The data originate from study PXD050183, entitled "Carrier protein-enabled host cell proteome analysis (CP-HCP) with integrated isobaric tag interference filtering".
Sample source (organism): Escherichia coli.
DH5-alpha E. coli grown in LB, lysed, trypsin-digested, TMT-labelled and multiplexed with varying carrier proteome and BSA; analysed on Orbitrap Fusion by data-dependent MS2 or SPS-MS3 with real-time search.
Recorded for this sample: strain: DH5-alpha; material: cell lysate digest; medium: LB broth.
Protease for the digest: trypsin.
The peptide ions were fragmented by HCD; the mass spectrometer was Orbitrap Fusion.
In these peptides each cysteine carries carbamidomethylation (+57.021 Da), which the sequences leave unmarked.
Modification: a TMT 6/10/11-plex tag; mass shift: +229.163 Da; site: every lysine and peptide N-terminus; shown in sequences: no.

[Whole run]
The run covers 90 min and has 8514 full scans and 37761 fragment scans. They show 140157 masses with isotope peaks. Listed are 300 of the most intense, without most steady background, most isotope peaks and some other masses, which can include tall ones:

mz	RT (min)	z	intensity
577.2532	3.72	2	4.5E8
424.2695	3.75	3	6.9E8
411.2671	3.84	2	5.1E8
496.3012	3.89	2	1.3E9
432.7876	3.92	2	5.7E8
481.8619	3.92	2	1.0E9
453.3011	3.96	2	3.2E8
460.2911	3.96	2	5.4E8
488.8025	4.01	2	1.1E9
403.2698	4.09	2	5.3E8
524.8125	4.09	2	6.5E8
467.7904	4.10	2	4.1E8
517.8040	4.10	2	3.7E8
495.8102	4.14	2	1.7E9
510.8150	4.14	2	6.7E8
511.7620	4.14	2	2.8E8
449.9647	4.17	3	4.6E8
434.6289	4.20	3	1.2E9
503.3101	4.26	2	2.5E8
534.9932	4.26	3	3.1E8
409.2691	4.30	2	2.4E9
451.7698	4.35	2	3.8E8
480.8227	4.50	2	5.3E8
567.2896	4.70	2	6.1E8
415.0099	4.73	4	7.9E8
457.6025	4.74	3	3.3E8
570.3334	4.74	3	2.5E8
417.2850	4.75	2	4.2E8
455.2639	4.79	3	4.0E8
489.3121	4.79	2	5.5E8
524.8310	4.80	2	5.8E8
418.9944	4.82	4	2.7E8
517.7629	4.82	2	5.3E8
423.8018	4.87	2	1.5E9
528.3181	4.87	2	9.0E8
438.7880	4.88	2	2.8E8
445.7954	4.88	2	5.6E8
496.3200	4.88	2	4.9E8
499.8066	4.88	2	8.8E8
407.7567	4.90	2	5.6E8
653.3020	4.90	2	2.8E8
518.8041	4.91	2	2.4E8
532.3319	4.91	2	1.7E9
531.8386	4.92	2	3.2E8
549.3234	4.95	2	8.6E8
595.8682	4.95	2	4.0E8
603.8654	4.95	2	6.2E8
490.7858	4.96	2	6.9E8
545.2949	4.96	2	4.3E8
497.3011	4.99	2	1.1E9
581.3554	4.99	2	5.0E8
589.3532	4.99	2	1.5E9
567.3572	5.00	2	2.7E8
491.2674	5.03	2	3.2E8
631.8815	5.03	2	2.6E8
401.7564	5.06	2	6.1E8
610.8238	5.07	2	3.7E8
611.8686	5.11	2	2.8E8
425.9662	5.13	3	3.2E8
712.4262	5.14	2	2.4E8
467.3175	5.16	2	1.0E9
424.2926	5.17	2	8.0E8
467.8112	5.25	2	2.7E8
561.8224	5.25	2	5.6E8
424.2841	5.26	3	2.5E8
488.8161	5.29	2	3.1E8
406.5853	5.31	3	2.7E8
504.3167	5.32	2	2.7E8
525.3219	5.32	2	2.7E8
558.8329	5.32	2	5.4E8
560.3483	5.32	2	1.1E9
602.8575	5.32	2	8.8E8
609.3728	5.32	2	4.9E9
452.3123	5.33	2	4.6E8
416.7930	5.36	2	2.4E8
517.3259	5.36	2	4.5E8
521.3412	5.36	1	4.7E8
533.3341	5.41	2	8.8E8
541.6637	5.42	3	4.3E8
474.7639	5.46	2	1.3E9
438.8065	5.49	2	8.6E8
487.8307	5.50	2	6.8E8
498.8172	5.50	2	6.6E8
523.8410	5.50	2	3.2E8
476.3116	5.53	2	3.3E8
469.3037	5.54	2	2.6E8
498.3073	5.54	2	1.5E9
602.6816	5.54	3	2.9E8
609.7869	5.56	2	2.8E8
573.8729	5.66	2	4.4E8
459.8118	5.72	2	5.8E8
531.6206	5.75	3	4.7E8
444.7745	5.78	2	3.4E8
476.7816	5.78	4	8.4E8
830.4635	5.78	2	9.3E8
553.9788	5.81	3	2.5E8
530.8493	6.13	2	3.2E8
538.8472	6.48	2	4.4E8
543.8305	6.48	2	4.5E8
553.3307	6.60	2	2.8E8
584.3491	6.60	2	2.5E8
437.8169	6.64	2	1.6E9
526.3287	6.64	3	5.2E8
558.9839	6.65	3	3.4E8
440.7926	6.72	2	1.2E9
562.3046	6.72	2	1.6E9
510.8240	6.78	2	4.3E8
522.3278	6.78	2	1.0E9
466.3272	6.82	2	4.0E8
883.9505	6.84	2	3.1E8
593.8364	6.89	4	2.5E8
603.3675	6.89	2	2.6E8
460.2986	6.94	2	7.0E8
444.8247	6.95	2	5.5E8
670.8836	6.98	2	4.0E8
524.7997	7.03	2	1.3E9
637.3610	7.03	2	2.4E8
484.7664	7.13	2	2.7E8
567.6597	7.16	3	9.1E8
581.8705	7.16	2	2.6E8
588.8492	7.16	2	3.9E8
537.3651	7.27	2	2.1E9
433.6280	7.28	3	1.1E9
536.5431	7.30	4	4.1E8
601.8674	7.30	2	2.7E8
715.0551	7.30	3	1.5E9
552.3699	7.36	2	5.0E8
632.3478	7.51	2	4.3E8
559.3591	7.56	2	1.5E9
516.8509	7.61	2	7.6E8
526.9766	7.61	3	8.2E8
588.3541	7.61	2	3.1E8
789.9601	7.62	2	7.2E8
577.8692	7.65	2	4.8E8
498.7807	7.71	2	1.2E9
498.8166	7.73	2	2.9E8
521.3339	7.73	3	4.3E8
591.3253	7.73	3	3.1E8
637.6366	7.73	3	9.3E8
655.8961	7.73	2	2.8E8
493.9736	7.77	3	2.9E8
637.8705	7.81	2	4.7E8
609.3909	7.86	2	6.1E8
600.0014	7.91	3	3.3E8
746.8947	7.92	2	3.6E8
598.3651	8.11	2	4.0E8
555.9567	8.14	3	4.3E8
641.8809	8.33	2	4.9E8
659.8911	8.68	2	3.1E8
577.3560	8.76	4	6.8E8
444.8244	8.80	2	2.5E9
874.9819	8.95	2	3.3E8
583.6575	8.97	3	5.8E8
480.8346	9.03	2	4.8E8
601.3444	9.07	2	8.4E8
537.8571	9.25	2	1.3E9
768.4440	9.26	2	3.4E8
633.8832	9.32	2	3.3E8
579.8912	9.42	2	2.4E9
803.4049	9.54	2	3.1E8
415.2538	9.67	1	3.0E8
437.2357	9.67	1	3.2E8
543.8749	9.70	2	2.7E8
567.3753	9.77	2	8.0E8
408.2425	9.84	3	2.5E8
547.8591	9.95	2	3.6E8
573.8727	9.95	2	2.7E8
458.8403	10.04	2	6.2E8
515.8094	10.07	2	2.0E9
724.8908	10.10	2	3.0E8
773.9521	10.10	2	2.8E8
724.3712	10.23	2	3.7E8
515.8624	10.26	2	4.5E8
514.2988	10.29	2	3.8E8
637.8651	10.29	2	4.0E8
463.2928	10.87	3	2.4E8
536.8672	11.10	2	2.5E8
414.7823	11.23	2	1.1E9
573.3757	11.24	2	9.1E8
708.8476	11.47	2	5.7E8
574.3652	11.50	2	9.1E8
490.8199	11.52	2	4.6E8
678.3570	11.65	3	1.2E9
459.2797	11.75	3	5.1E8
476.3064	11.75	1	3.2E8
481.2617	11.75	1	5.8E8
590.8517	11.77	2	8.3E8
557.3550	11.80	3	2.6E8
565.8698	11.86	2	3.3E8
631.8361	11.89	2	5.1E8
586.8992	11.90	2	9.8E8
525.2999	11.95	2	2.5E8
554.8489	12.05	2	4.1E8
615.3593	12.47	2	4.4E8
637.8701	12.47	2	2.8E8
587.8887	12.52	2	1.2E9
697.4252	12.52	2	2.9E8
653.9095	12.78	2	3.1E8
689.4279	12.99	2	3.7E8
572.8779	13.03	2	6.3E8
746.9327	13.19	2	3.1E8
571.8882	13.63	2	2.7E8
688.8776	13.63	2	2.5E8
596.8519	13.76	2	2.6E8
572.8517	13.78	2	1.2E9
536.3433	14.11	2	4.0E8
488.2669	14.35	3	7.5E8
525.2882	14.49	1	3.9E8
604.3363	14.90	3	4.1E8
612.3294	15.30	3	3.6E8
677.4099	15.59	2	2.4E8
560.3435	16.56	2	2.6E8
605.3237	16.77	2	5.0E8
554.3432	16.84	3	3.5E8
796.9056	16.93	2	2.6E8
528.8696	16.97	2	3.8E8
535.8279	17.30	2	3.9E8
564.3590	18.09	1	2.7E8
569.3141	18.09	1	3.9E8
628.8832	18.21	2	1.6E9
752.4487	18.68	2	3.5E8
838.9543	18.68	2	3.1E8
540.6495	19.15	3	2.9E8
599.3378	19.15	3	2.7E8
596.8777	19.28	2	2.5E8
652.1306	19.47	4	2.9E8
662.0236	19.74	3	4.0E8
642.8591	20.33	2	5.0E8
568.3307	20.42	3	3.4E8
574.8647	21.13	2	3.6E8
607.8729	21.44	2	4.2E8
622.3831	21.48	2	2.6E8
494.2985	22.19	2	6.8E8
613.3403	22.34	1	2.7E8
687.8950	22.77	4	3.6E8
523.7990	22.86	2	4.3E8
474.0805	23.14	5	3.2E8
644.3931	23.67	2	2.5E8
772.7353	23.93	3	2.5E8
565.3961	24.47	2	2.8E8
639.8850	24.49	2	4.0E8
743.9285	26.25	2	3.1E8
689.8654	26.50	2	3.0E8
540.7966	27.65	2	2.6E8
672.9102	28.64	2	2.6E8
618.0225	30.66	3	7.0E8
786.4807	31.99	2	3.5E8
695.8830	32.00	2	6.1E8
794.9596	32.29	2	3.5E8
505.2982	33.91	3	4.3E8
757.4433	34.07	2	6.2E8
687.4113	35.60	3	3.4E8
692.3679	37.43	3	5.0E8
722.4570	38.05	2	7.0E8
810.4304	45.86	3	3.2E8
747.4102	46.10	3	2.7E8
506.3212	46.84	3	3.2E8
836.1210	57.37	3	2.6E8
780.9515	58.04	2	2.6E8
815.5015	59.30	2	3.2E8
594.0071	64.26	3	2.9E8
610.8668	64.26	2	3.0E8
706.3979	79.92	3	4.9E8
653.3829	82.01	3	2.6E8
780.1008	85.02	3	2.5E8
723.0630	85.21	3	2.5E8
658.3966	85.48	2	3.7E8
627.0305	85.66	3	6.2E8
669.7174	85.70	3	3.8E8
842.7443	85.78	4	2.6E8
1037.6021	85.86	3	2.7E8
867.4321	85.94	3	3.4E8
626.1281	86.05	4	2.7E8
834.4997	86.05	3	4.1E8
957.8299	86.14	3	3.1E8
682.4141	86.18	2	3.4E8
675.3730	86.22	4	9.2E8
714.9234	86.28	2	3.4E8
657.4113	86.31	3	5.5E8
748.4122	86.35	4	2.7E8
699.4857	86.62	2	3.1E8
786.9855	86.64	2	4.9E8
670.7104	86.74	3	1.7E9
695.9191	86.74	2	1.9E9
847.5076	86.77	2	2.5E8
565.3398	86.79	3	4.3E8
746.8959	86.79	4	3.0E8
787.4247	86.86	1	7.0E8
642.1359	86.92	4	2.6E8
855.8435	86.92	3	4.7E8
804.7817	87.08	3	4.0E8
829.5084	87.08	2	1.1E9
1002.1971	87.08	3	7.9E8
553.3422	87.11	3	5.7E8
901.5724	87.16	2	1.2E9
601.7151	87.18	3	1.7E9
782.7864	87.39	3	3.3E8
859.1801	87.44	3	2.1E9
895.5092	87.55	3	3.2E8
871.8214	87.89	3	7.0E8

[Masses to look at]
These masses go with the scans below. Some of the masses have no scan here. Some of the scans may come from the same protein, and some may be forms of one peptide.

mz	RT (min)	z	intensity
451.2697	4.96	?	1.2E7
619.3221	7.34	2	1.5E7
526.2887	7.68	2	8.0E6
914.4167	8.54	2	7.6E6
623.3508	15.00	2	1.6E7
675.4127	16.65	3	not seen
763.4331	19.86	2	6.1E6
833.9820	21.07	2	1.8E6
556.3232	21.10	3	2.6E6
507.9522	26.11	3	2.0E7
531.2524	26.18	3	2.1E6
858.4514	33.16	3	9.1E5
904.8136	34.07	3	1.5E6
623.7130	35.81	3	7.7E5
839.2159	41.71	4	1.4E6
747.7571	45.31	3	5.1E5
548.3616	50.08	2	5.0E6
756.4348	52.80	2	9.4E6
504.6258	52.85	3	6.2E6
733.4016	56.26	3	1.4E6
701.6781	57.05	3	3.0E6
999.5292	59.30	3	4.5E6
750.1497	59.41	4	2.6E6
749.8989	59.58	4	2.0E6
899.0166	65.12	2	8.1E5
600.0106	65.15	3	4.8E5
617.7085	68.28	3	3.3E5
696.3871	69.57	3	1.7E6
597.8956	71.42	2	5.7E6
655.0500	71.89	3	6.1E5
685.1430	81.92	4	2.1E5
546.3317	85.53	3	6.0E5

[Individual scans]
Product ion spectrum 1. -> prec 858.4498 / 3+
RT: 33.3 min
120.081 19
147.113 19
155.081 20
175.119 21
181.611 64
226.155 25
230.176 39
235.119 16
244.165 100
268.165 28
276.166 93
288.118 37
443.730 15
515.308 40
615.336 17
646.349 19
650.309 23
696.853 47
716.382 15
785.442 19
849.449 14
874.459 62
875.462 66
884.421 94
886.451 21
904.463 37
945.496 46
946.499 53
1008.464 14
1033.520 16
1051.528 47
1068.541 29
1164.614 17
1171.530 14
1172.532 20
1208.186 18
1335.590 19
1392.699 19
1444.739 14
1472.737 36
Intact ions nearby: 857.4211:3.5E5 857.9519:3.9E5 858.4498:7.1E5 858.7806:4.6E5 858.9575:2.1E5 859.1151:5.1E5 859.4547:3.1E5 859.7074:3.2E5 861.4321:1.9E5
Candidate sequences:
#1 EQQTSTFLGNGIAIPHGTTDTR 0.99
Source protein: Multiphosphoryl transfer protein (fruB, P69812)
Peak annotations: 175.119 -> y1+; 276.166 -> y2+; 650.309 -> y6+; 884.421 -> y8+; 1068.541 -> y10+; 615.336 -> b3+; 716.382 -> b4+; 904.463 -> b6+; 1051.528 -> b7+; 1164.614 -> b8+; 1392.699 -> b11+; 696.853 -> y14-NH3++; 886.451 -> b6-H2O+; 1033.520 -> b7-H2O+; 120.081 -> imm. F

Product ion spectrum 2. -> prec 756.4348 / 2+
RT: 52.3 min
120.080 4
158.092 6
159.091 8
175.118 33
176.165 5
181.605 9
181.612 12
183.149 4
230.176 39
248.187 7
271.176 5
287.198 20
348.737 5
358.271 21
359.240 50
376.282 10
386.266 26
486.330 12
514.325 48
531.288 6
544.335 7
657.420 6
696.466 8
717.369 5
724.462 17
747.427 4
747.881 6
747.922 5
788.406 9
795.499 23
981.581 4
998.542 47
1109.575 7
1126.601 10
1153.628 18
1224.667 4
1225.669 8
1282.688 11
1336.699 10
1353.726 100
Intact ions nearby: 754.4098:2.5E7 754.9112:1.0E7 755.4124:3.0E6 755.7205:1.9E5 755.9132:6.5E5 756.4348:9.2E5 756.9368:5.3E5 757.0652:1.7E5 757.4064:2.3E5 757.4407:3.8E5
Candidate sequences:
#1 GVQPIAWGDALR 0.99
Source protein: Anaerobic glycerol-3-phosphate dehydrogenase subunit A (glpA, P0A9C1)
Peak annotations: 175.118 -> y1+; 359.240 -> y3+; 531.288 -> y5+; 717.369 -> y6+; 788.406 -> y7+; 998.542 -> y9+; 1126.601 -> y10+; 1225.669 -> y11+; 386.266 -> b2+; 514.325 -> b3+; 724.462 -> b5+; 795.499 -> b6+; 981.581 -> b7+; 1153.628 -> b9+; 1224.667 -> b10+; 158.092 -> y1-NH3+; 271.176 -> y2-NH3+; 1109.575 -> y10-NH3+; 358.271 -> a2+; 486.330 -> a3+; 747.427 -> p-H2O++; 747.922 -> p-NH3++; 159.091 -> imm. W

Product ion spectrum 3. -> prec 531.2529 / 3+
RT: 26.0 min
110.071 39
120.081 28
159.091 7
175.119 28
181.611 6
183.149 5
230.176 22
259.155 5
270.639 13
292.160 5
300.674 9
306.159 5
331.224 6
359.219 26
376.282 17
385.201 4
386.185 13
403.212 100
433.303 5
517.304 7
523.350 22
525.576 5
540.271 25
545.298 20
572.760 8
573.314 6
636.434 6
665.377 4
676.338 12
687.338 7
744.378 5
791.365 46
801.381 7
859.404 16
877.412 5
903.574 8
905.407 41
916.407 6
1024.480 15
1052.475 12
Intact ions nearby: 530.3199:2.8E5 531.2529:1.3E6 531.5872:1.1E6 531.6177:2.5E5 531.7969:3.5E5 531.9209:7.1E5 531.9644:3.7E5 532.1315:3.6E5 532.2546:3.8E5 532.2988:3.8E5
Candidate sequences:
#1 EWMDNFHPMR 0.99
Source protein: Ribosomal protein L11 methyltransferase (prmA, P0A8T3)
Peak annotations: 175.119 -> y1+; 306.159 -> y2+; 403.212 -> y3+; 540.271 -> y4+; 270.639 -> y4++; 687.338 -> y5+; 801.381 -> y6+; 916.407 -> y7+; 676.338 -> b3+; 791.365 -> b4+; 905.407 -> b5+; 1052.475 -> b6+; 385.201 -> y3-H2O+; 386.185 -> y3-NH3+; 877.412 -> a5+; 1024.480 -> a6+; 525.576 -> p-NH3+++; 110.071 -> imm. H; 120.081 -> imm. F; 159.091 -> imm. W

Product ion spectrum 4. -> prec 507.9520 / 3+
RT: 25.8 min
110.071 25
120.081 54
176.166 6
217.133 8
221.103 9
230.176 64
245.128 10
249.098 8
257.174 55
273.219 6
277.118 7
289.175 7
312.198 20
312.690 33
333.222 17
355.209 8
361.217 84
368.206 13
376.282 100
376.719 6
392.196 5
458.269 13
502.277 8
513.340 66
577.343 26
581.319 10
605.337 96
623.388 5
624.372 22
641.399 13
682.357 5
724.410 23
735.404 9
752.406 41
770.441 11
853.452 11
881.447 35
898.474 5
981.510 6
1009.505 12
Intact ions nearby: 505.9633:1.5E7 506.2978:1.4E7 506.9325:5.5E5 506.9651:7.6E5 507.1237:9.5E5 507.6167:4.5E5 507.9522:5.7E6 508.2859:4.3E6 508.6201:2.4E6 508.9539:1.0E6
Candidate sequences: no reliable match

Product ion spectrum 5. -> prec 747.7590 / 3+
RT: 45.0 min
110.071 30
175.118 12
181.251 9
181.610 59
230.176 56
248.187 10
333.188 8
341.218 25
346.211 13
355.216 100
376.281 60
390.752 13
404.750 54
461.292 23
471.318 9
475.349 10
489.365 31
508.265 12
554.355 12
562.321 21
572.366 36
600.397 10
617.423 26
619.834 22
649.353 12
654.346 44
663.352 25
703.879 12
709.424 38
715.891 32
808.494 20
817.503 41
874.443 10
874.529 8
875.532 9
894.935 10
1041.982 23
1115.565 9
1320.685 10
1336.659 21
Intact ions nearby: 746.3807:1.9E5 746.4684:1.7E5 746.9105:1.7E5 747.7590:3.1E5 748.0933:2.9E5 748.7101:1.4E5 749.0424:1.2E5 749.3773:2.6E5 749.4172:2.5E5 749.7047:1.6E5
Candidate sequences:
#1 QLTHVLSDDSVAEQLK 0.99
Source protein: Multiphosphoryl transfer protein (fruB, P69812)
Peak annotations: 376.281 -> y1+; 489.365 -> y2+; 617.423 -> y3+; 817.503 -> y5+; 1320.685 -> y10+; 471.318 -> b2+; 572.366 -> b3+; 709.424 -> b4+; 355.216 -> b4++; 808.494 -> b5+; 404.750 -> b5++; 461.292 -> b6++; 562.321 -> b8++; 619.834 -> b9++; 663.352 -> b10++; 600.397 -> y3-NH3+; 554.355 -> b3-H2O+; 346.211 -> b4-H2O++; 654.346 -> b10-H2O++; 703.879 -> b11-H2O++; 110.071 -> imm. H

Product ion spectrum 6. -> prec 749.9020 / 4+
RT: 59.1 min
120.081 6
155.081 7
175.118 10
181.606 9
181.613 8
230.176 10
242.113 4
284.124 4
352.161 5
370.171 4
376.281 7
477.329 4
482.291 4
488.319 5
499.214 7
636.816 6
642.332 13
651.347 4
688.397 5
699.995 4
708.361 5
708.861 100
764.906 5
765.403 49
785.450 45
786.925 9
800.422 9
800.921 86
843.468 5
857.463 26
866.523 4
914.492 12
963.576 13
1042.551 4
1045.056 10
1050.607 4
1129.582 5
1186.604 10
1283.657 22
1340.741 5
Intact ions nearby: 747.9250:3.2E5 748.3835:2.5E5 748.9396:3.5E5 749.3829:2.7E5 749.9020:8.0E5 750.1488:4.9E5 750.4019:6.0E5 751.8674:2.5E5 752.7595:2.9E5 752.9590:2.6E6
Candidate sequences:
#1 LGNTRPCTTADLALPGSQEPAEVTLR 0.99
Source protein: Anaerobic glycerol-3-phosphate dehydrogenase subunit A (glpA, P0A9C1)
Peak annotations: 175.118 -> y1+; 488.319 -> y4+; 688.397 -> y6+; 785.450 -> y7+; 914.492 -> y8+; 1042.551 -> y9+; 1186.604 -> y11+; 1283.657 -> y12+; 642.332 -> y12++; 651.347 -> b10++; 708.861 -> b11++; 765.403 -> b12++; 800.921 -> b13++; 857.463 -> b14++; 155.081 -> int. PG; 242.113 -> int. PGS; 370.171 -> int. PGSQ; 499.214 -> int. PGSQE

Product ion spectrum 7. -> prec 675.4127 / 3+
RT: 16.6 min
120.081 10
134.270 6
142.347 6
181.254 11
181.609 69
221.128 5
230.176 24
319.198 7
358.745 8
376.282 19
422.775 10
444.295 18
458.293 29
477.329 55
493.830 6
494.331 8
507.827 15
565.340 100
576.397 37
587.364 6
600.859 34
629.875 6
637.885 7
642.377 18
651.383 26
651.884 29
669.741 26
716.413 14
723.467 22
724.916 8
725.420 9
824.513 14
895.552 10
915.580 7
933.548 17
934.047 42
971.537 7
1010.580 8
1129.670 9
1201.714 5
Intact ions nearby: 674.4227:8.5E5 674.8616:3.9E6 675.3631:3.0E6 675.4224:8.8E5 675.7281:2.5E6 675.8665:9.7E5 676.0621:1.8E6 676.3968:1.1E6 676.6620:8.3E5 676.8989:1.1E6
Candidate sequences:
#1 KEAGAVDATFVTK 0.99
Source protein: Multiphosphoryl transfer protein (fruB, P69812)
Peak annotations: 376.282 -> y1+; 477.329 -> y2+; 576.397 -> y3+; 723.467 -> y4+; 824.513 -> y5+; 895.552 -> y6+; 1010.580 -> y7+; 358.745 -> b2++; 422.775 -> b4++; 915.580 -> b5+; 458.293 -> b5++; 507.827 -> b6++; 1129.670 -> b7+; 565.340 -> b7++; 600.859 -> b8++; 651.383 -> b9++; 724.916 -> b10++; 642.377 -> b9-H2O++; 716.413 -> b10-NH3++; 669.741 -> p-NH3+++; 120.081 -> imm. F; 651.884 -> b9++ isotope; 725.420 -> b10++ isotope

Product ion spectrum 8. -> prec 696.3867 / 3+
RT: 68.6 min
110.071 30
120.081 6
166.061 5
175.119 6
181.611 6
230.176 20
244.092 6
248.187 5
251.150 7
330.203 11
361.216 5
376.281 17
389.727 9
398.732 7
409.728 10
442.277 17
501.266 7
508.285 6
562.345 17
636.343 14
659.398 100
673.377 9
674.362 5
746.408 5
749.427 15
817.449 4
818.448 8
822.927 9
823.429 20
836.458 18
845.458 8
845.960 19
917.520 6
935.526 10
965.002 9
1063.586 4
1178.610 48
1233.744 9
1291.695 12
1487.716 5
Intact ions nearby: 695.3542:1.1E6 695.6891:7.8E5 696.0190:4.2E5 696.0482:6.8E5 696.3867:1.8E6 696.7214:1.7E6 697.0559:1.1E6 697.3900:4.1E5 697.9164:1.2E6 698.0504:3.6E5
Candidate sequences:
#1 MFQLSVQDIHPGEK 0.99
Source protein: Multiphosphoryl transfer protein (fruB, P69812)
Peak annotations: 376.281 -> y1+; 562.345 -> y3+; 659.398 -> y4+; 330.203 -> y4++; 398.732 -> y5++; 361.216 -> b1+; 508.285 -> b2+; 636.343 -> b3+; 749.427 -> b4+; 836.458 -> b5+; 935.526 -> b6+; 1063.586 -> b7+; 1178.610 -> b8+; 1291.695 -> b9+; 389.727 -> y5-H2O++; 818.448 -> b5-H2O+; 917.520 -> b6-H2O+; 244.092 -> int. QD; 251.150 -> int. IH; 110.071 -> imm. H; 120.081 -> imm. F

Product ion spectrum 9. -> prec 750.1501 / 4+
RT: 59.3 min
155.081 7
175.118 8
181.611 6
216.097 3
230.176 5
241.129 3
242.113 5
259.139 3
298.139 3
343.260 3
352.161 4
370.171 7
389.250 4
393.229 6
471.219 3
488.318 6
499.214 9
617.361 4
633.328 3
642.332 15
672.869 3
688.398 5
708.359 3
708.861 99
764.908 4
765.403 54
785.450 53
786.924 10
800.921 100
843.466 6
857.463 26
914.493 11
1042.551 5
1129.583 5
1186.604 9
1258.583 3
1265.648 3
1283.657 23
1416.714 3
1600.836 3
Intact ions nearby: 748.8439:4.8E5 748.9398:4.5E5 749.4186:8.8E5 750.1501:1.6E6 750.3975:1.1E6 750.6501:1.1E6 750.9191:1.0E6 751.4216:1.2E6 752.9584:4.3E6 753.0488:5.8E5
Candidate sequences:
#1 LGNTRPCTTADLALPGSQEPAEVTLR at M+1 0.99
Source protein: Anaerobic glycerol-3-phosphate dehydrogenase subunit A (glpA, P0A9C1)
Peak annotations: 175.118 -> y1+; 389.250 -> y3+; 488.318 -> y4+; 617.361 -> y5+; 688.398 -> y6+; 785.450 -> y7+; 393.229 -> y7++; 914.493 -> y8+; 1042.551 -> y9+; 1186.604 -> y11+; 1283.657 -> y12+; 642.332 -> y12++; 1416.714 -> b11+; 708.861 -> b11++; 765.403 -> b12++; 1600.836 -> b13+; 800.921 -> b13++; 857.463 -> b14++; 1265.648 -> y12-H2O+; 633.328 -> y12-H2O++; 155.081 -> int. PG; 216.097 -> int. NT; 242.113 -> int. PGS; 298.139 -> int. EPA; 370.171 -> int. PGSQ; 499.214 -> int. PGSQE

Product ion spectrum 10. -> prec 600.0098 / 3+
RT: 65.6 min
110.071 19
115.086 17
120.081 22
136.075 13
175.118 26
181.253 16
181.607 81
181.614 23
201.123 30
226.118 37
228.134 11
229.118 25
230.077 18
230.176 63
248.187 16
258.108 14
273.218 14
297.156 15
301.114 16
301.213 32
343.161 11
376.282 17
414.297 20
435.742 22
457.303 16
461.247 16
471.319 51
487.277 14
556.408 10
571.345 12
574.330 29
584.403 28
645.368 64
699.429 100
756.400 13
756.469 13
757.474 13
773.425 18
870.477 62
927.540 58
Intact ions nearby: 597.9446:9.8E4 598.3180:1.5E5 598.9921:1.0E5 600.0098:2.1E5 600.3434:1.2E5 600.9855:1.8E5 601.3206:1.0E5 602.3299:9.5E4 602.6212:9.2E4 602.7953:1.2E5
Candidate sequences:
#1 AIGIDIDPQAIQASR at M+1 0.99
Source protein: Ribosomal protein L11 methyltransferase (prmA, P0A8T3)
Peak annotations: 175.118 -> y1+; 461.247 -> y4+; 574.330 -> y5+; 645.368 -> y6+; 773.425 -> y7+; 870.477 -> y8+; 435.742 -> y8++; 301.213 -> b1+; 414.297 -> b2+; 471.319 -> b3+; 584.403 -> b4+; 699.429 -> b5+; 927.540 -> b7+; 756.400 -> y7-NH3+; 201.123 -> int. ID-CO; 226.118 -> int. PQ; 229.118 -> int. ID; 297.156 -> int. PQA

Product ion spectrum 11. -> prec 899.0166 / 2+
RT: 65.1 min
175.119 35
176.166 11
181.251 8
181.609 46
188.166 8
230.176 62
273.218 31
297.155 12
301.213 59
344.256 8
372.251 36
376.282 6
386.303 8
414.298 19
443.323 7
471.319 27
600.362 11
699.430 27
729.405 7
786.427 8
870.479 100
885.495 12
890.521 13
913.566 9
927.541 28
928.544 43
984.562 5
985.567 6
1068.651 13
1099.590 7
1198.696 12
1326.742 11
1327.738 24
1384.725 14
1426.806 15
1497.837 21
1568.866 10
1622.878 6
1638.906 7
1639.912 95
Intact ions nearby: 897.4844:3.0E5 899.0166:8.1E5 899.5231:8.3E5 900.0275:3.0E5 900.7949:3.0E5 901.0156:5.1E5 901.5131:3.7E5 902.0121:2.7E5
Candidate sequences:
#1 AIGIDIDPQAIQASR 0.60
#2 something unlisted 0.40
Source protein: Ribosomal protein L11 methyltransferase (prmA, P0A8T3), if the peptide is right
Peak annotations: 175.119 -> y1+; 870.479 -> y8+; 301.213 -> b1+; 414.298 -> b2+; 471.319 -> b3+; 699.430 -> b5+; 927.541 -> b7+; 1622.878 -> b14+; 273.218 -> a1+; 386.303 -> a2+; 443.323 -> a3+; 297.155 -> int. PQA

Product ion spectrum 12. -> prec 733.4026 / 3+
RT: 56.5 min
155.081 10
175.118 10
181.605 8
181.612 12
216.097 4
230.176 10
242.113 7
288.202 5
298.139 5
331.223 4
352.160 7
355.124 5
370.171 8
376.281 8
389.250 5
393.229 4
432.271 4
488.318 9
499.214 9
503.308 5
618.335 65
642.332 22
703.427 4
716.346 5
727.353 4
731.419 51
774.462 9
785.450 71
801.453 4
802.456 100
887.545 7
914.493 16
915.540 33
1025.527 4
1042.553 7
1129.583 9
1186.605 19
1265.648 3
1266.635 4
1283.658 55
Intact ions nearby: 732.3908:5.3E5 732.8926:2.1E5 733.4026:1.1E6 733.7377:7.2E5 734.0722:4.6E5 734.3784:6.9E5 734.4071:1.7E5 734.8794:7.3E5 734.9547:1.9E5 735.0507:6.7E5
Against scan 6, the neutral mass is about 798.39 Da lighter. Recurring here: scan 6's y1+, y4+, y7+, y8+, y9+, y11+, y12+ and y12++.
Candidate sequences:
#1 TTADLALPGSQEPAEVTLR 0.99
Source protein: Anaerobic glycerol-3-phosphate dehydrogenase subunit A (glpA, P0A9C1)
Peak annotations: 175.118 -> y1+; 288.202 -> y2+; 389.250 -> y3+; 488.318 -> y4+; 785.450 -> y7+; 393.229 -> y7++; 914.493 -> y8+; 1042.553 -> y9+; 1129.583 -> y10+; 1186.605 -> y11+; 1283.658 -> y12+; 642.332 -> y12++; 503.308 -> b3+; 618.335 -> b4+; 731.419 -> b5+; 802.456 -> b6+; 915.540 -> b7+; 1025.527 -> y9-NH3+; 1265.648 -> y12-H2O+; 1266.635 -> y12-NH3+; 887.545 -> a7+; 155.081 -> int. PG; 216.097 -> int. SQ; 242.113 -> int. PGS; 298.139 -> int. EPA; 370.171 -> int. PGSQ; 499.214 -> int. PGSQE

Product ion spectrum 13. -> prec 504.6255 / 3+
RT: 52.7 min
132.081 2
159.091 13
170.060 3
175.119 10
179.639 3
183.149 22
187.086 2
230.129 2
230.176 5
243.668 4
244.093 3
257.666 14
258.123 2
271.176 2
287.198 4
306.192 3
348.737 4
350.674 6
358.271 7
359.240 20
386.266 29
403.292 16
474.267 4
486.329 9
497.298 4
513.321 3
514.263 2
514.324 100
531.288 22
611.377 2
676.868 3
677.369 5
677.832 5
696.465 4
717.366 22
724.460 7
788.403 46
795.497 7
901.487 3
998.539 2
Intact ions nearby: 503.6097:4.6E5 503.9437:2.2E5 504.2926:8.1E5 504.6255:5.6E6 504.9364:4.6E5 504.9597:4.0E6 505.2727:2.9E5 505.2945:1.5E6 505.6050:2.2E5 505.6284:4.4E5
Same neutral mass as scan 2, in a different charge state and at about the same time. Recurring here: scan 2's b5+, b6+, y1+, y3+, y5+, y6+, y7+ and y9+.
Candidate sequences:
#1 GVQPIAWGDALR 0.99
Source protein: Anaerobic glycerol-3-phosphate dehydrogenase subunit A (glpA, P0A9C1)
Peak annotations: 175.119 -> y1+; 359.240 -> y3+; 474.267 -> y4+; 531.288 -> y5+; 717.366 -> y6+; 788.403 -> y7+; 901.487 -> y8+; 998.539 -> y9+; 611.377 -> b4+; 724.460 -> b5+; 795.497 -> b6+; 271.176 -> y2-NH3+; 514.263 -> y5-NH3+; 350.674 -> y6-NH3++; 230.129 -> int. AW-CO; 244.093 -> int. GDA; 258.123 -> int. AW; 159.091 -> imm. W

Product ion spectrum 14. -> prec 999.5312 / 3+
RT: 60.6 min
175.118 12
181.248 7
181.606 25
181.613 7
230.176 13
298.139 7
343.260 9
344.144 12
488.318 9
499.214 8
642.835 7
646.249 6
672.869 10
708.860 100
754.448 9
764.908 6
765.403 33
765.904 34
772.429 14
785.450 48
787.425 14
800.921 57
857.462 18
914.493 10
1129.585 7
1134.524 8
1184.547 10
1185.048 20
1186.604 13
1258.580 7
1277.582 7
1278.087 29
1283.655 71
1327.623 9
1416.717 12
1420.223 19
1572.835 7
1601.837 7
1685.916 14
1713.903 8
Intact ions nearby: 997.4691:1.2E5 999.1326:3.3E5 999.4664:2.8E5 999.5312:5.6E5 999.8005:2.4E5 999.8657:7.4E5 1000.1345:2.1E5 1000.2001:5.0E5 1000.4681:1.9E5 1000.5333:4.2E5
Same neutral mass as scan 6, at another charge, but 2 min later. The peaks in common include scan 6's b13++, b14++, y1+, y4+, y7+, y8+, y11+ and y12+.
Candidate sequences:
#1 LGNTRPCTTADLALPGSQEPAEVTLR 0.90
Source protein: Anaerobic glycerol-3-phosphate dehydrogenase subunit A (glpA, P0A9C1)
Peak annotations: 175.118 -> y1+; 488.318 -> y4+; 785.450 -> y7+; 914.493 -> y8+; 1186.604 -> y11+; 1283.655 -> y12+; 343.260 -> b1+; 1129.585 -> b8+; 1416.717 -> b11+; 708.860 -> b11++; 765.403 -> b12++; 800.921 -> b13++; 1713.903 -> b14+; 857.462 -> b14++; 754.448 -> b5-NH3+; 642.835 -> b10-NH3++; 1685.916 -> a14+; 298.139 -> int. EPA; 499.214 -> int. PGSQE; 646.249 -> int. PCTTAD; 765.904 -> b12++ isotope

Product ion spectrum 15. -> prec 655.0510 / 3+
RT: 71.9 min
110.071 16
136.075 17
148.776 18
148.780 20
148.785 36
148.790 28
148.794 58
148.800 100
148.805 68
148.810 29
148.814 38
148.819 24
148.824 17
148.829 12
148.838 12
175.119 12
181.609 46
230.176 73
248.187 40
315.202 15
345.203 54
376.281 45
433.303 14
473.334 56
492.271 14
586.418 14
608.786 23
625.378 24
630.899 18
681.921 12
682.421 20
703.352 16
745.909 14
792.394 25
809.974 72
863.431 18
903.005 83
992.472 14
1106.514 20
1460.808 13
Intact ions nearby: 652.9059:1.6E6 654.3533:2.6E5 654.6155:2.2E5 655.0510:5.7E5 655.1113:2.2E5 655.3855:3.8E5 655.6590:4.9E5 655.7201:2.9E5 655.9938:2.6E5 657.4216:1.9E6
Candidate sequences:
#1 N[Deamidated]GVSDRLELYLPK 0.55
#2 something unlisted 0.45
Source protein: Ribosomal protein L11 methyltransferase (prmA, P0A8T3), if the peptide is right
Peak annotations: 376.281 -> y1+; 473.334 -> y2+; 586.418 -> y3+; 630.899 -> y8++; 809.974 -> y12++; 345.203 -> b1+; 703.352 -> b5+; 745.909 -> b11++; 136.075 -> imm. Y

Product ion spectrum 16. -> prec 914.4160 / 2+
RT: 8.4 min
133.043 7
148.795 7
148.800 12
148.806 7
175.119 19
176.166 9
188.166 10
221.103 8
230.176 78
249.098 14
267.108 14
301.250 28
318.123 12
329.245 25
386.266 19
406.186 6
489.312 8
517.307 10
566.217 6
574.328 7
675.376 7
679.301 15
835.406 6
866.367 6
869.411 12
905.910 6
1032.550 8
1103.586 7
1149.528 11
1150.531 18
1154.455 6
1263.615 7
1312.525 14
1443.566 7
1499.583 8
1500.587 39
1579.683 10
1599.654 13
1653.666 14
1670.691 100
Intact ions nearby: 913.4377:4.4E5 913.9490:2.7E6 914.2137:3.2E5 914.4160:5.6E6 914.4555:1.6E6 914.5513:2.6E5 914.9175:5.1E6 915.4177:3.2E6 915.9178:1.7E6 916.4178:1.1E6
Candidate sequences:
#1 VGMGTCQGELCACR 0.99
Source protein: Anaerobic glycerol-3-phosphate dehydrogenase subunit A (glpA, P0A9C1)
Peak annotations: 175.119 -> y1+; 406.186 -> y3+; 566.217 -> y4+; 679.301 -> y5+; 1499.583 -> y13+; 329.245 -> b1+; 386.266 -> b2+; 517.307 -> b3+; 574.328 -> b4+; 675.376 -> b5+; 835.406 -> b6+; 1149.528 -> b9+; 318.123 -> y2-NH3+; 301.250 -> a1+; 489.312 -> a3+; 905.910 -> p-NH3++; 133.043 -> imm. C(cam)

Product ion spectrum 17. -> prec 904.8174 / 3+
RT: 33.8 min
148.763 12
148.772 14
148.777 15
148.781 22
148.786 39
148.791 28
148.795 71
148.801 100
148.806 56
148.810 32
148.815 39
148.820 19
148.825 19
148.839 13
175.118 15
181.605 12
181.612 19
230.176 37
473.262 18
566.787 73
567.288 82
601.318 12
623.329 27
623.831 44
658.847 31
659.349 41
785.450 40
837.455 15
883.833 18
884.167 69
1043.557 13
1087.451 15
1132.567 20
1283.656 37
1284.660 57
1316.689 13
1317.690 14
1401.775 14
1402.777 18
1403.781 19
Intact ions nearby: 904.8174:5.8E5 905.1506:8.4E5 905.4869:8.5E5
Against scan 14, this peptide measures about 284.14 Da lighter. Recurring here: that scan's y1+, y7+ and y12+. Shifted by that mass, divided by the ion's charge: that scan's b11+ to 1132.567 (b8+ here), b11++ to 566.787 (b8++ here), b12++ to 623.329 (b9++ here), b13++ to 658.847 (b10++ here).
Candidate sequences:
#1 TRPCTTADLALPGSQEPAEVTLR 0.90
Source protein: Anaerobic glycerol-3-phosphate dehydrogenase subunit A (glpA, P0A9C1)
Peak annotations: 175.118 -> y1+; 785.450 -> y7+; 1283.656 -> y12+; 1132.567 -> b8+; 566.787 -> b8++; 623.329 -> b9++; 1316.689 -> b10+; 658.847 -> b10++; 567.288 -> b8++ isotope; 659.349 -> b10++ isotope; 1284.660 -> y12+ isotope; 1317.690 -> b10+ isotope

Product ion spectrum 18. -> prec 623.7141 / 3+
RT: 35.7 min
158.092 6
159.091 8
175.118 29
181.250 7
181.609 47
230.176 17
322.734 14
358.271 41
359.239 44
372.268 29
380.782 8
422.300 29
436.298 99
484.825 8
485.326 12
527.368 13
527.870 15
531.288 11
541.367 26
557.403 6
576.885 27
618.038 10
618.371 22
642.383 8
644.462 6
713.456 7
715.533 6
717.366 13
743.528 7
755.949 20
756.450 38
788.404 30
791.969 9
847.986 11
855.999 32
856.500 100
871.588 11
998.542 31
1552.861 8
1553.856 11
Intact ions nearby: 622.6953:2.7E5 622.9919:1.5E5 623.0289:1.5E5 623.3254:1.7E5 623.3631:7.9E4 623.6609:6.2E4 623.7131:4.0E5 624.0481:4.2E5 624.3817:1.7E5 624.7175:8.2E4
Compared with scan 2, this peptide measures about 357.27 Da heavier. Shared peaks include scan 2's y1+, y3+, y5+, y6+, y7+ and y9+. Moved by the same mass: scan 2's b2+ to 743.528 (b3+ here), b3+ to 871.588 (b4+ here).
Candidate sequences:
#1 KGVQPIAWGDALR 0.99
Source protein: Anaerobic glycerol-3-phosphate dehydrogenase subunit A (glpA, P0A9C1)
Peak annotations: 175.118 -> y1+; 359.239 -> y3+; 531.288 -> y5+; 717.366 -> y6+; 788.404 -> y7+; 998.542 -> y9+; 644.462 -> b2+; 322.734 -> b2++; 743.528 -> b3+; 372.268 -> b3++; 871.588 -> b4+; 436.298 -> b4++; 484.825 -> b5++; 541.367 -> b6++; 576.885 -> b7++; 755.949 -> b10++; 158.092 -> y1-NH3+; 715.533 -> a3+; 618.038 -> p-NH3+++; 159.091 -> imm. W

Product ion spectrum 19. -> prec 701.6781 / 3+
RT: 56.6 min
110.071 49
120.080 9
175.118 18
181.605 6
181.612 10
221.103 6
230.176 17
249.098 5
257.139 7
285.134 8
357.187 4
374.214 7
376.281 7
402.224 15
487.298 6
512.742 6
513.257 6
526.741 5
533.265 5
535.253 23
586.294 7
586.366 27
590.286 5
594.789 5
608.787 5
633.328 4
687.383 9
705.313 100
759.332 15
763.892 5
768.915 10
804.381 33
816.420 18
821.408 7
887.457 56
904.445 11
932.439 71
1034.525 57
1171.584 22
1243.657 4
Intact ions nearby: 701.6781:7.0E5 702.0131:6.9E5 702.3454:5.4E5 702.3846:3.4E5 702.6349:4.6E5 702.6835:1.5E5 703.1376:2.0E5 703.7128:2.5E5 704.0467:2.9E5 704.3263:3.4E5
Candidate sequences:
#1 GDMGDVQHFADDVIAQR 0.99
Source protein: Nickel-responsive regulator (nikR, P0A6Z8)
Peak annotations: 175.118 -> y1+; 374.214 -> y3+; 487.298 -> y4+; 586.366 -> y5+; 816.420 -> y7+; 887.457 -> y8+; 1034.525 -> y9+; 1171.584 -> y10+; 586.294 -> y10++; 402.224 -> b2+; 533.265 -> b3+; 590.286 -> b4+; 705.313 -> b5+; 804.381 -> b6+; 932.439 -> b7+; 535.253 -> b8++; 608.787 -> b9++; 759.332 -> b12++; 357.187 -> y3-NH3+; 526.741 -> b8-NH3++; 904.445 -> a7+; 257.139 -> int. HF-CO; 285.134 -> int. HF; 110.071 -> imm. H; 120.080 -> imm. F

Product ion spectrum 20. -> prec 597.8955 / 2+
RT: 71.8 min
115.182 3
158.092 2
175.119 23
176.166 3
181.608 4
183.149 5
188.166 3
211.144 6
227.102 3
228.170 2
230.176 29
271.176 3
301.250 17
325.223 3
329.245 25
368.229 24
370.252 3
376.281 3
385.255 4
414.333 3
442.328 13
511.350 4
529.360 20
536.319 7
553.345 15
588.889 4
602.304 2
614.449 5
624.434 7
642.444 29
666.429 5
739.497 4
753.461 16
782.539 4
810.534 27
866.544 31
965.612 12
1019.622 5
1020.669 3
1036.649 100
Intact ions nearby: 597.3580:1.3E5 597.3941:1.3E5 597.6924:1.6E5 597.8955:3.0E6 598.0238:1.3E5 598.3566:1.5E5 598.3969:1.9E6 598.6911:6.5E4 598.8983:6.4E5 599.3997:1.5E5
Candidate sequences:
#1 VISLPAPLR 0.99
Source protein: Anaerobic glycerol-3-phosphate dehydrogenase subunit A (glpA, P0A9C1)
Peak annotations: 175.119 -> y1+; 385.255 -> y3+; 553.345 -> y5+; 666.429 -> y6+; 753.461 -> y7+; 866.544 -> y8+; 329.245 -> b1+; 442.328 -> b2+; 529.360 -> b3+; 642.444 -> b4+; 739.497 -> b5+; 810.534 -> b6+; 1020.669 -> b8+; 158.092 -> y1-NH3+; 271.176 -> y2-NH3+; 368.229 -> y3-NH3+; 536.319 -> y5-NH3+; 511.350 -> b3-H2O+; 624.434 -> b4-H2O+; 301.250 -> a1+; 414.333 -> a2+; 614.449 -> a4+; 782.539 -> a6+; 588.889 -> p-H2O++; 183.149 -> int. LP-CO; 211.144 -> int. LP

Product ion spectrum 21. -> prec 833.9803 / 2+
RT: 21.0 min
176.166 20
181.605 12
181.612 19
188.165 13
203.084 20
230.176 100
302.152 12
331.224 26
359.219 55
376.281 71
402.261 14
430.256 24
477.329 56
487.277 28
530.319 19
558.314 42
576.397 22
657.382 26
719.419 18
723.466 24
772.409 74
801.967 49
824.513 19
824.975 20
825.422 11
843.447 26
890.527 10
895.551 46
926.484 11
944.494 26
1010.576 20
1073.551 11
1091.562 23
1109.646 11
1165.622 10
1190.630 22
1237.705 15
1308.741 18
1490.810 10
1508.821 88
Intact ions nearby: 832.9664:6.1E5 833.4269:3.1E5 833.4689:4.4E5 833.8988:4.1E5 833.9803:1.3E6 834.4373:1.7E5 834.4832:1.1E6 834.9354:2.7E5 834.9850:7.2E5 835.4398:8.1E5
Relative to scan 7, this peptide measures about 357.27 Da lighter. Recurring here: scan 7's y1+, y2+, y3+, y4+, y5+, y6+ and y7+. Shifted by that mass: that scan's b5+ to 558.314 (b4+ here), b7+ to 772.409 (b6+ here).
Candidate sequences:
#1 EAGAVDATFVTK 0.99
Source protein: Multiphosphoryl transfer protein (fruB, P69812)
Peak annotations: 376.281 -> y1+; 477.329 -> y2+; 576.397 -> y3+; 723.466 -> y4+; 824.513 -> y5+; 895.551 -> y6+; 1010.576 -> y7+; 1109.646 -> y8+; 1237.705 -> y10+; 1308.741 -> y11+; 359.219 -> b1+; 430.256 -> b2+; 487.277 -> b3+; 558.314 -> b4+; 657.382 -> b5+; 772.409 -> b6+; 843.447 -> b7+; 944.494 -> b8+; 1091.562 -> b9+; 1190.630 -> b10+; 926.484 -> b8-H2O+; 1073.551 -> b9-H2O+; 331.224 -> a1+; 402.261 -> a2+; 530.319 -> a4+; 824.975 -> p-H2O++

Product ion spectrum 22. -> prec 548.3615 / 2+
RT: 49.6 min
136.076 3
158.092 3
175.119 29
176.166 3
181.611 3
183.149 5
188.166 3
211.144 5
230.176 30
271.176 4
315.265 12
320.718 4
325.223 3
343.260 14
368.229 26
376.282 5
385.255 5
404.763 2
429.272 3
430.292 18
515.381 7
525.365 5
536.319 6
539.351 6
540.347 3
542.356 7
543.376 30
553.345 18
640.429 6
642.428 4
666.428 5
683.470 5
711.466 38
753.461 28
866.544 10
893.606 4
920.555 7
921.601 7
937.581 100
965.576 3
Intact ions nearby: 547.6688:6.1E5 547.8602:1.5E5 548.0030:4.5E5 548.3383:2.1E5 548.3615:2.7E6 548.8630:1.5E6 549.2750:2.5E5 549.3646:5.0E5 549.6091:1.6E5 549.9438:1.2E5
Compared with scan 20, this peptide measures about 99.07 Da lighter. The peaks in common include scan 20's y1+, y3+, y5+, y6+ and y7+. Moved by the same mass: scan 20's b2+ to 343.260 (b1+ here), b3+ to 430.292 (b2+ here), b4+ to 543.376 (b3+ here), b5+ to 640.429 (b4+ here), b6+ to 711.466 (b5+ here).
Candidate sequences:
#1 ISLPAPLR 0.99
Source protein: Anaerobic glycerol-3-phosphate dehydrogenase subunit A (glpA, P0A9C1)
Peak annotations: 175.119 -> y1+; 385.255 -> y3+; 553.345 -> y5+; 666.428 -> y6+; 753.461 -> y7+; 343.260 -> b1+; 430.292 -> b2+; 543.376 -> b3+; 640.429 -> b4+; 711.466 -> b5+; 921.601 -> b7+; 158.092 -> y1-NH3+; 271.176 -> y2-NH3+; 368.229 -> y3-NH3+; 536.319 -> y5-NH3+; 525.365 -> b3-H2O+; 315.265 -> a1+; 515.381 -> a3+; 683.470 -> a5+; 893.606 -> a7+; 539.351 -> p-H2O++; 183.149 -> int. LP-CO; 211.144 -> int. LP

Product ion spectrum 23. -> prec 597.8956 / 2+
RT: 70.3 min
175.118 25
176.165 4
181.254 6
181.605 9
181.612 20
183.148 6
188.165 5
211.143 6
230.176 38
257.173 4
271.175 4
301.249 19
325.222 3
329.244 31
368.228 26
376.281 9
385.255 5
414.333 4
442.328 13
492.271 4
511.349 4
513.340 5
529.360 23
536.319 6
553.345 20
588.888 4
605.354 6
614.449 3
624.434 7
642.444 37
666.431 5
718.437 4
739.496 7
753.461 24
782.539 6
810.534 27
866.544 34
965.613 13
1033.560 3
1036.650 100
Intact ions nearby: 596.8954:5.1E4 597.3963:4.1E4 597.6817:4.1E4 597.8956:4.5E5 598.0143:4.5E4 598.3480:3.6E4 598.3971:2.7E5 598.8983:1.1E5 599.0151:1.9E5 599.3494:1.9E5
The same precursor as scan 20, but 2 min earlier. Recurring here: scan 20's b5+, b6+, y1+, y3+, y5+, y6+, y7+ and y8+.
Candidate sequences:
#1 VISLPAPLR 0.99
Source protein: Anaerobic glycerol-3-phosphate dehydrogenase subunit A (glpA, P0A9C1)
Peak annotations: 175.118 -> y1+; 385.255 -> y3+; 553.345 -> y5+; 666.431 -> y6+; 753.461 -> y7+; 866.544 -> y8+; 329.244 -> b1+; 442.328 -> b2+; 529.360 -> b3+; 642.444 -> b4+; 739.496 -> b5+; 810.534 -> b6+; 271.175 -> y2-NH3+; 368.228 -> y3-NH3+; 536.319 -> y5-NH3+; 511.349 -> b3-H2O+; 624.434 -> b4-H2O+; 301.249 -> a1+; 414.333 -> a2+; 614.449 -> a4+; 782.539 -> a6+; 588.888 -> p-H2O++; 183.148 -> int. LP-CO; 211.143 -> int. LP

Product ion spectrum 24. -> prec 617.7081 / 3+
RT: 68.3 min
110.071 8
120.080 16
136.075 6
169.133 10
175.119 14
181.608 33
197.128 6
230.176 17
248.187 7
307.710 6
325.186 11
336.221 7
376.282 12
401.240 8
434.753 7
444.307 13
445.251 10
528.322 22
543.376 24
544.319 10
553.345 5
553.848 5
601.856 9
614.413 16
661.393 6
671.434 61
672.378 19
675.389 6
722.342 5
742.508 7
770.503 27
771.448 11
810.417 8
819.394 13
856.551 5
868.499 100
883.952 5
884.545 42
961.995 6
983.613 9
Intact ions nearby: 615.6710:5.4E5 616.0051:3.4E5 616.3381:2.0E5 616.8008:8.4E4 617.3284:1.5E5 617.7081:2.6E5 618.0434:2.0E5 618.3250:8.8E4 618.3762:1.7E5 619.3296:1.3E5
Candidate sequences:
#1 TLVAGVNVPVQVGGGVR 0.99
Source protein: 1-(5-phosphoribosyl)-5-[(5-phosphoribosylamino)methylideneamino] imidazole-4-carboxamide isomerase (hisA, Q9S5G4)
Peak annotations: 175.119 -> y1+; 445.251 -> y5+; 544.319 -> y6+; 672.378 -> y7+; 771.448 -> y8+; 868.499 -> y9+; 434.753 -> y9++; 444.307 -> b2+; 543.376 -> b3+; 614.413 -> b4+; 671.434 -> b5+; 770.503 -> b6+; 884.545 -> b7+; 983.613 -> b8+; 742.508 -> a6+; 856.551 -> a7+; 169.133 -> int. VP-CO; 197.128 -> int. VP; 325.186 -> int. PVQ

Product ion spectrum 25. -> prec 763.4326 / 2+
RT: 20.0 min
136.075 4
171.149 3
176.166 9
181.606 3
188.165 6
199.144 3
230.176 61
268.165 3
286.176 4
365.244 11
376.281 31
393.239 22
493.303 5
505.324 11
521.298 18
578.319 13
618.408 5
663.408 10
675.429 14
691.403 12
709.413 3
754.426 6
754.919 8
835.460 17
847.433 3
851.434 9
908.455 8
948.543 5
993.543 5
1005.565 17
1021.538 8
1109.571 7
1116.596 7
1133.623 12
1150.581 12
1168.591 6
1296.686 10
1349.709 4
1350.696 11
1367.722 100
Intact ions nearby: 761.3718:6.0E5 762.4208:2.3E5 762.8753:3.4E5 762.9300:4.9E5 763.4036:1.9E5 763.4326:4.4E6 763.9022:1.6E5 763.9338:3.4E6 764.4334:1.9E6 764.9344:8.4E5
Candidate sequences:
#1 YQGLCGLEK 0.99
Source protein: Anaerobic glycerol-3-phosphate dehydrogenase subunit A (glpA, P0A9C1)
Peak annotations: 376.281 -> y1+; 505.324 -> y2+; 618.408 -> y3+; 675.429 -> y4+; 835.460 -> y5+; 948.543 -> y6+; 1005.565 -> y7+; 1133.623 -> y8+; 393.239 -> b1+; 521.298 -> b2+; 578.319 -> b3+; 691.403 -> b4+; 851.434 -> b5+; 908.455 -> b6+; 1021.538 -> b7+; 1150.581 -> b8+; 1116.596 -> y8-NH3+; 365.244 -> a1+; 493.303 -> a2+; 663.408 -> a4+; 993.543 -> a7+; 754.426 -> p-H2O++; 754.919 -> p-NH3++; 136.075 -> imm. Y

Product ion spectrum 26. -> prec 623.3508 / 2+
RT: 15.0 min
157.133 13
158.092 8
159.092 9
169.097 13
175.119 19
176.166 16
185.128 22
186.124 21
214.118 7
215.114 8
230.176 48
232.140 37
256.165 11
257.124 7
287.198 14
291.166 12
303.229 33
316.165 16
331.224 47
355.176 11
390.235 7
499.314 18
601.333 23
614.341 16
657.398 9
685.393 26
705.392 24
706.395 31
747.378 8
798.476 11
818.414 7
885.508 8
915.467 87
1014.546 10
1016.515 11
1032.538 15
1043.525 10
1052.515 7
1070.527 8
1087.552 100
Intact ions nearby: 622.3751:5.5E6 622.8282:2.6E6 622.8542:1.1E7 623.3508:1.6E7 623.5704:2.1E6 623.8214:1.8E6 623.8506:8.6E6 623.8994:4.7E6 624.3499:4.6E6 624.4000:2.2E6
Candidate sequences:
#1 TPAWLSEGR 0.99
Source protein: Anaerobic glycerol-3-phosphate dehydrogenase subunit A (glpA, P0A9C1)
Peak annotations: 175.119 -> y1+; 232.140 -> y2+; 747.378 -> y6+; 818.414 -> y7+; 915.467 -> y8+; 499.314 -> b3+; 685.393 -> b4+; 798.476 -> b5+; 885.508 -> b6+; 1014.546 -> b7+; 158.092 -> y1-NH3+; 215.114 -> y2-NH3+; 614.341 -> p-H2O++; 355.176 -> int. PAW; 159.092 -> imm. W

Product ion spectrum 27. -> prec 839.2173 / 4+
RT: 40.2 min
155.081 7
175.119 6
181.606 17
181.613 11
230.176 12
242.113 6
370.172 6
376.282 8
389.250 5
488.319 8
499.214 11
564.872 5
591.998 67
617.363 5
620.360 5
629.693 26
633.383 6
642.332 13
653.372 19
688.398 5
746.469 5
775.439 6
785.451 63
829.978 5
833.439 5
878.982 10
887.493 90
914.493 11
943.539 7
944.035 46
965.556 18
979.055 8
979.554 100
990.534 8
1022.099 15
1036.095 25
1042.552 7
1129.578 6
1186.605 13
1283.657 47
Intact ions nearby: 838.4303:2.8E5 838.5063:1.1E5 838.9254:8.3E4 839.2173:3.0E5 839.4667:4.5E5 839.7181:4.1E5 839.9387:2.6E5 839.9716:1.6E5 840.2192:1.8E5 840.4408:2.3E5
Compared with scan 6, the neutral mass is about 357.26 Da heavier. The peaks in common include scan 6's y4+, y6+, y7+, y8+, y9+, y11+, y12+ and y12++. Shifted by that mass, divided by the ion's charge: scan 6's b10++ to 829.978 (b11++ here), b11++ to 887.493 (b12++ here), b12++ to 944.035 (b13++ here), b13++ to 979.554 (b14++ here), b14++ to 1036.095 (b15++ here).
Candidate sequences:
#1 KLGNTRPCTTADLALPGSQEPAEVTLR 0.99
Source protein: Anaerobic glycerol-3-phosphate dehydrogenase subunit A (glpA, P0A9C1)
Peak annotations: 175.119 -> y1+; 389.250 -> y3+; 488.319 -> y4+; 617.363 -> y5+; 688.398 -> y6+; 785.451 -> y7+; 914.493 -> y8+; 1042.552 -> y9+; 1129.578 -> y10+; 1186.605 -> y11+; 1283.657 -> y12+; 642.332 -> y12++; 564.872 -> b6++; 829.978 -> b11++; 887.493 -> b12++; 591.998 -> b12+++; 944.035 -> b13++; 629.693 -> b13+++; 979.554 -> b14++; 653.372 -> b14+++; 1036.095 -> b15++; 878.982 -> b12-NH3++; 155.081 -> int. PG; 242.113 -> int. PGS; 370.172 -> int. PGSQ; 499.214 -> int. PGSQE

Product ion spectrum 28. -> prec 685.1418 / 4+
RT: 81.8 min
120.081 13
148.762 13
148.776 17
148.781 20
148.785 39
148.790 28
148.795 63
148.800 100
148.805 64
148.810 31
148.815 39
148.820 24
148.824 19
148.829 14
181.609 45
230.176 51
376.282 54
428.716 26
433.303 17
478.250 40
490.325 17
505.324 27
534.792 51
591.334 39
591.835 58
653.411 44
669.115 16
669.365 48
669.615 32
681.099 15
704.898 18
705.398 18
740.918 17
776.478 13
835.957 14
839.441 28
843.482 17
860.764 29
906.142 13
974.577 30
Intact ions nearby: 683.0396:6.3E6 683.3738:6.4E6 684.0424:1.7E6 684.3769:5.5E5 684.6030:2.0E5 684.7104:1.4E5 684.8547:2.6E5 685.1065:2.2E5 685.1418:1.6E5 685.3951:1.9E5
Candidate sequences:
#1 MQTEHVILLNAQGVPTGTLEK 0.90
Source protein: Isopentenyl-diphosphate Delta-isomerase (idi, Q8XD58)
Peak annotations: 376.282 -> y1+; 505.324 -> y2+; 776.478 -> y5+; 974.577 -> y7+; 428.716 -> b5++; 478.250 -> b6++; 534.792 -> b7++; 591.334 -> b8++; 704.898 -> b10++; 705.398 -> b10++ isotope

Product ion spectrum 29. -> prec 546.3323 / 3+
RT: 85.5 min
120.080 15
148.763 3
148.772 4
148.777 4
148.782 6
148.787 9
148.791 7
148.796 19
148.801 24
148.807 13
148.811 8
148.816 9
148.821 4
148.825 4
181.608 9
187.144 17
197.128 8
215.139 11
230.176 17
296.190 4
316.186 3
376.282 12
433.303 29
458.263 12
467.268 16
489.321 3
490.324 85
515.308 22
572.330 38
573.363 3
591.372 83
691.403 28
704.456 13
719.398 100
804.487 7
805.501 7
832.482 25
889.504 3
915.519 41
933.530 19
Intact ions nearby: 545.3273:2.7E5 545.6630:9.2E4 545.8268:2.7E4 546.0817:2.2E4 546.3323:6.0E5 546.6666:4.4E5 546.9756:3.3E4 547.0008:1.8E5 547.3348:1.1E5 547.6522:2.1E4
Candidate sequences:
#1 GLDGFITITGGK 0.99
Source protein: Anaerobic glycerol-3-phosphate dehydrogenase subunit A (glpA, P0A9C1)
Peak annotations: 376.282 -> y1+; 433.303 -> y2+; 490.324 -> y3+; 591.372 -> y4+; 296.190 -> y4++; 704.456 -> y5+; 805.501 -> y6+; 515.308 -> b3+; 572.330 -> b4+; 719.398 -> b5+; 832.482 -> b6+; 933.530 -> b7+; 573.363 -> y4-H2O+; 915.519 -> b7-H2O+; 691.403 -> a5+; 804.487 -> a6+; 120.080 -> imm. F

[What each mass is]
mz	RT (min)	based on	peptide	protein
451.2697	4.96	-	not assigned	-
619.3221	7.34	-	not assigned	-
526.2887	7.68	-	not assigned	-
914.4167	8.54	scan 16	VGMGTCQGELCACR	glpA
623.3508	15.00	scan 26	TPAWLSEGR	glpA
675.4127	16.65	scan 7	KEAGAVDATFVTK	fruB
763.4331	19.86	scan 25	YQGLCGLEK	glpA
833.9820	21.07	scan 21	EAGAVDATFVTK	fruB
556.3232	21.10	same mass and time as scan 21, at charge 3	EAGAVDATFVTK	fruB
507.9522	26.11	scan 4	not assigned	-
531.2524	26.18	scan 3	EWMDNFHPMR	prmA
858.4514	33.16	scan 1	EQQTSTFLGNGIAIPHGTTDTR	fruB
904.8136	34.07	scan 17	TRPCTTADLALPGSQEPAEVTLR	glpA
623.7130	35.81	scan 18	KGVQPIAWGDALR	glpA
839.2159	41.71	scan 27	KLGNTRPCTTADLALPGSQEPAEVTLR	glpA
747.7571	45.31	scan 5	QLTHVLSDDSVAEQLK	fruB
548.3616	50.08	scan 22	ISLPAPLR	glpA
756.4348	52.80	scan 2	GVQPIAWGDALR	glpA
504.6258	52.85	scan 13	GVQPIAWGDALR	glpA
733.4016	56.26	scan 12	TTADLALPGSQEPAEVTLR	glpA
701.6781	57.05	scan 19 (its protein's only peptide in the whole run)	GDMGDVQHFADDVIAQR	nikR (rests on one peptide)
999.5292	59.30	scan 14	LGNTRPCTTADLALPGSQEPAEVTLR	glpA
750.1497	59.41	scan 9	LGNTRPCTTADLALPGSQEPAEVTLR at M+1	glpA
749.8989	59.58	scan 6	LGNTRPCTTADLALPGSQEPAEVTLR	glpA
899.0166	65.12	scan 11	AIGIDIDPQAIQASR (uncertain)	prmA, if the peptide is right
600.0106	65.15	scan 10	AIGIDIDPQAIQASR at M+1	prmA
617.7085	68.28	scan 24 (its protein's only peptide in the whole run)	TLVAGVNVPVQVGGGVR	hisA (rests on one peptide)
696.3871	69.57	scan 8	MFQLSVQDIHPGEK	fruB
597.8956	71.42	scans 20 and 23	VISLPAPLR	glpA
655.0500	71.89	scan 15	N[Deamidated]GVSDRLELYLPK (uncertain)	prmA, if the peptide is right
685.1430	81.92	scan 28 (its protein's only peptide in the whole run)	MQTEHVILLNAQGVPTGTLEK	idi (rests on one peptide)
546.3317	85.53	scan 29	GLDGFITITGGK	glpA

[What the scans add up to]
- Scans 1, 5, 7, 8 and 21: 5 peptides of Multiphosphoryl transfer protein (fruB, P69812). These scans cover residues 1-14, 47-68, 112-127 and 176-188 of its 376 residues.
- Scans 2, 6, 9, 12, 13, 14, 16, 17, 18, 20, 22, 23, 25, 26, 27 and 29: 12 peptides of Anaerobic glycerol-3-phosphate dehydrogenase subunit A (glpA, P0A9C1). These scans cover residues 343-354, 372-398, 400-408, 419-427, 465-478, 507-519 and 528-536 of its 542 residues.
- Scans 3 and 10: 2 peptides of Ribosomal protein L11 methyltransferase (prmA, P0A8T3). These scans cover residues 98-107 and 184-198 of its 293 residues. Scans 11 and 15 may belong here too.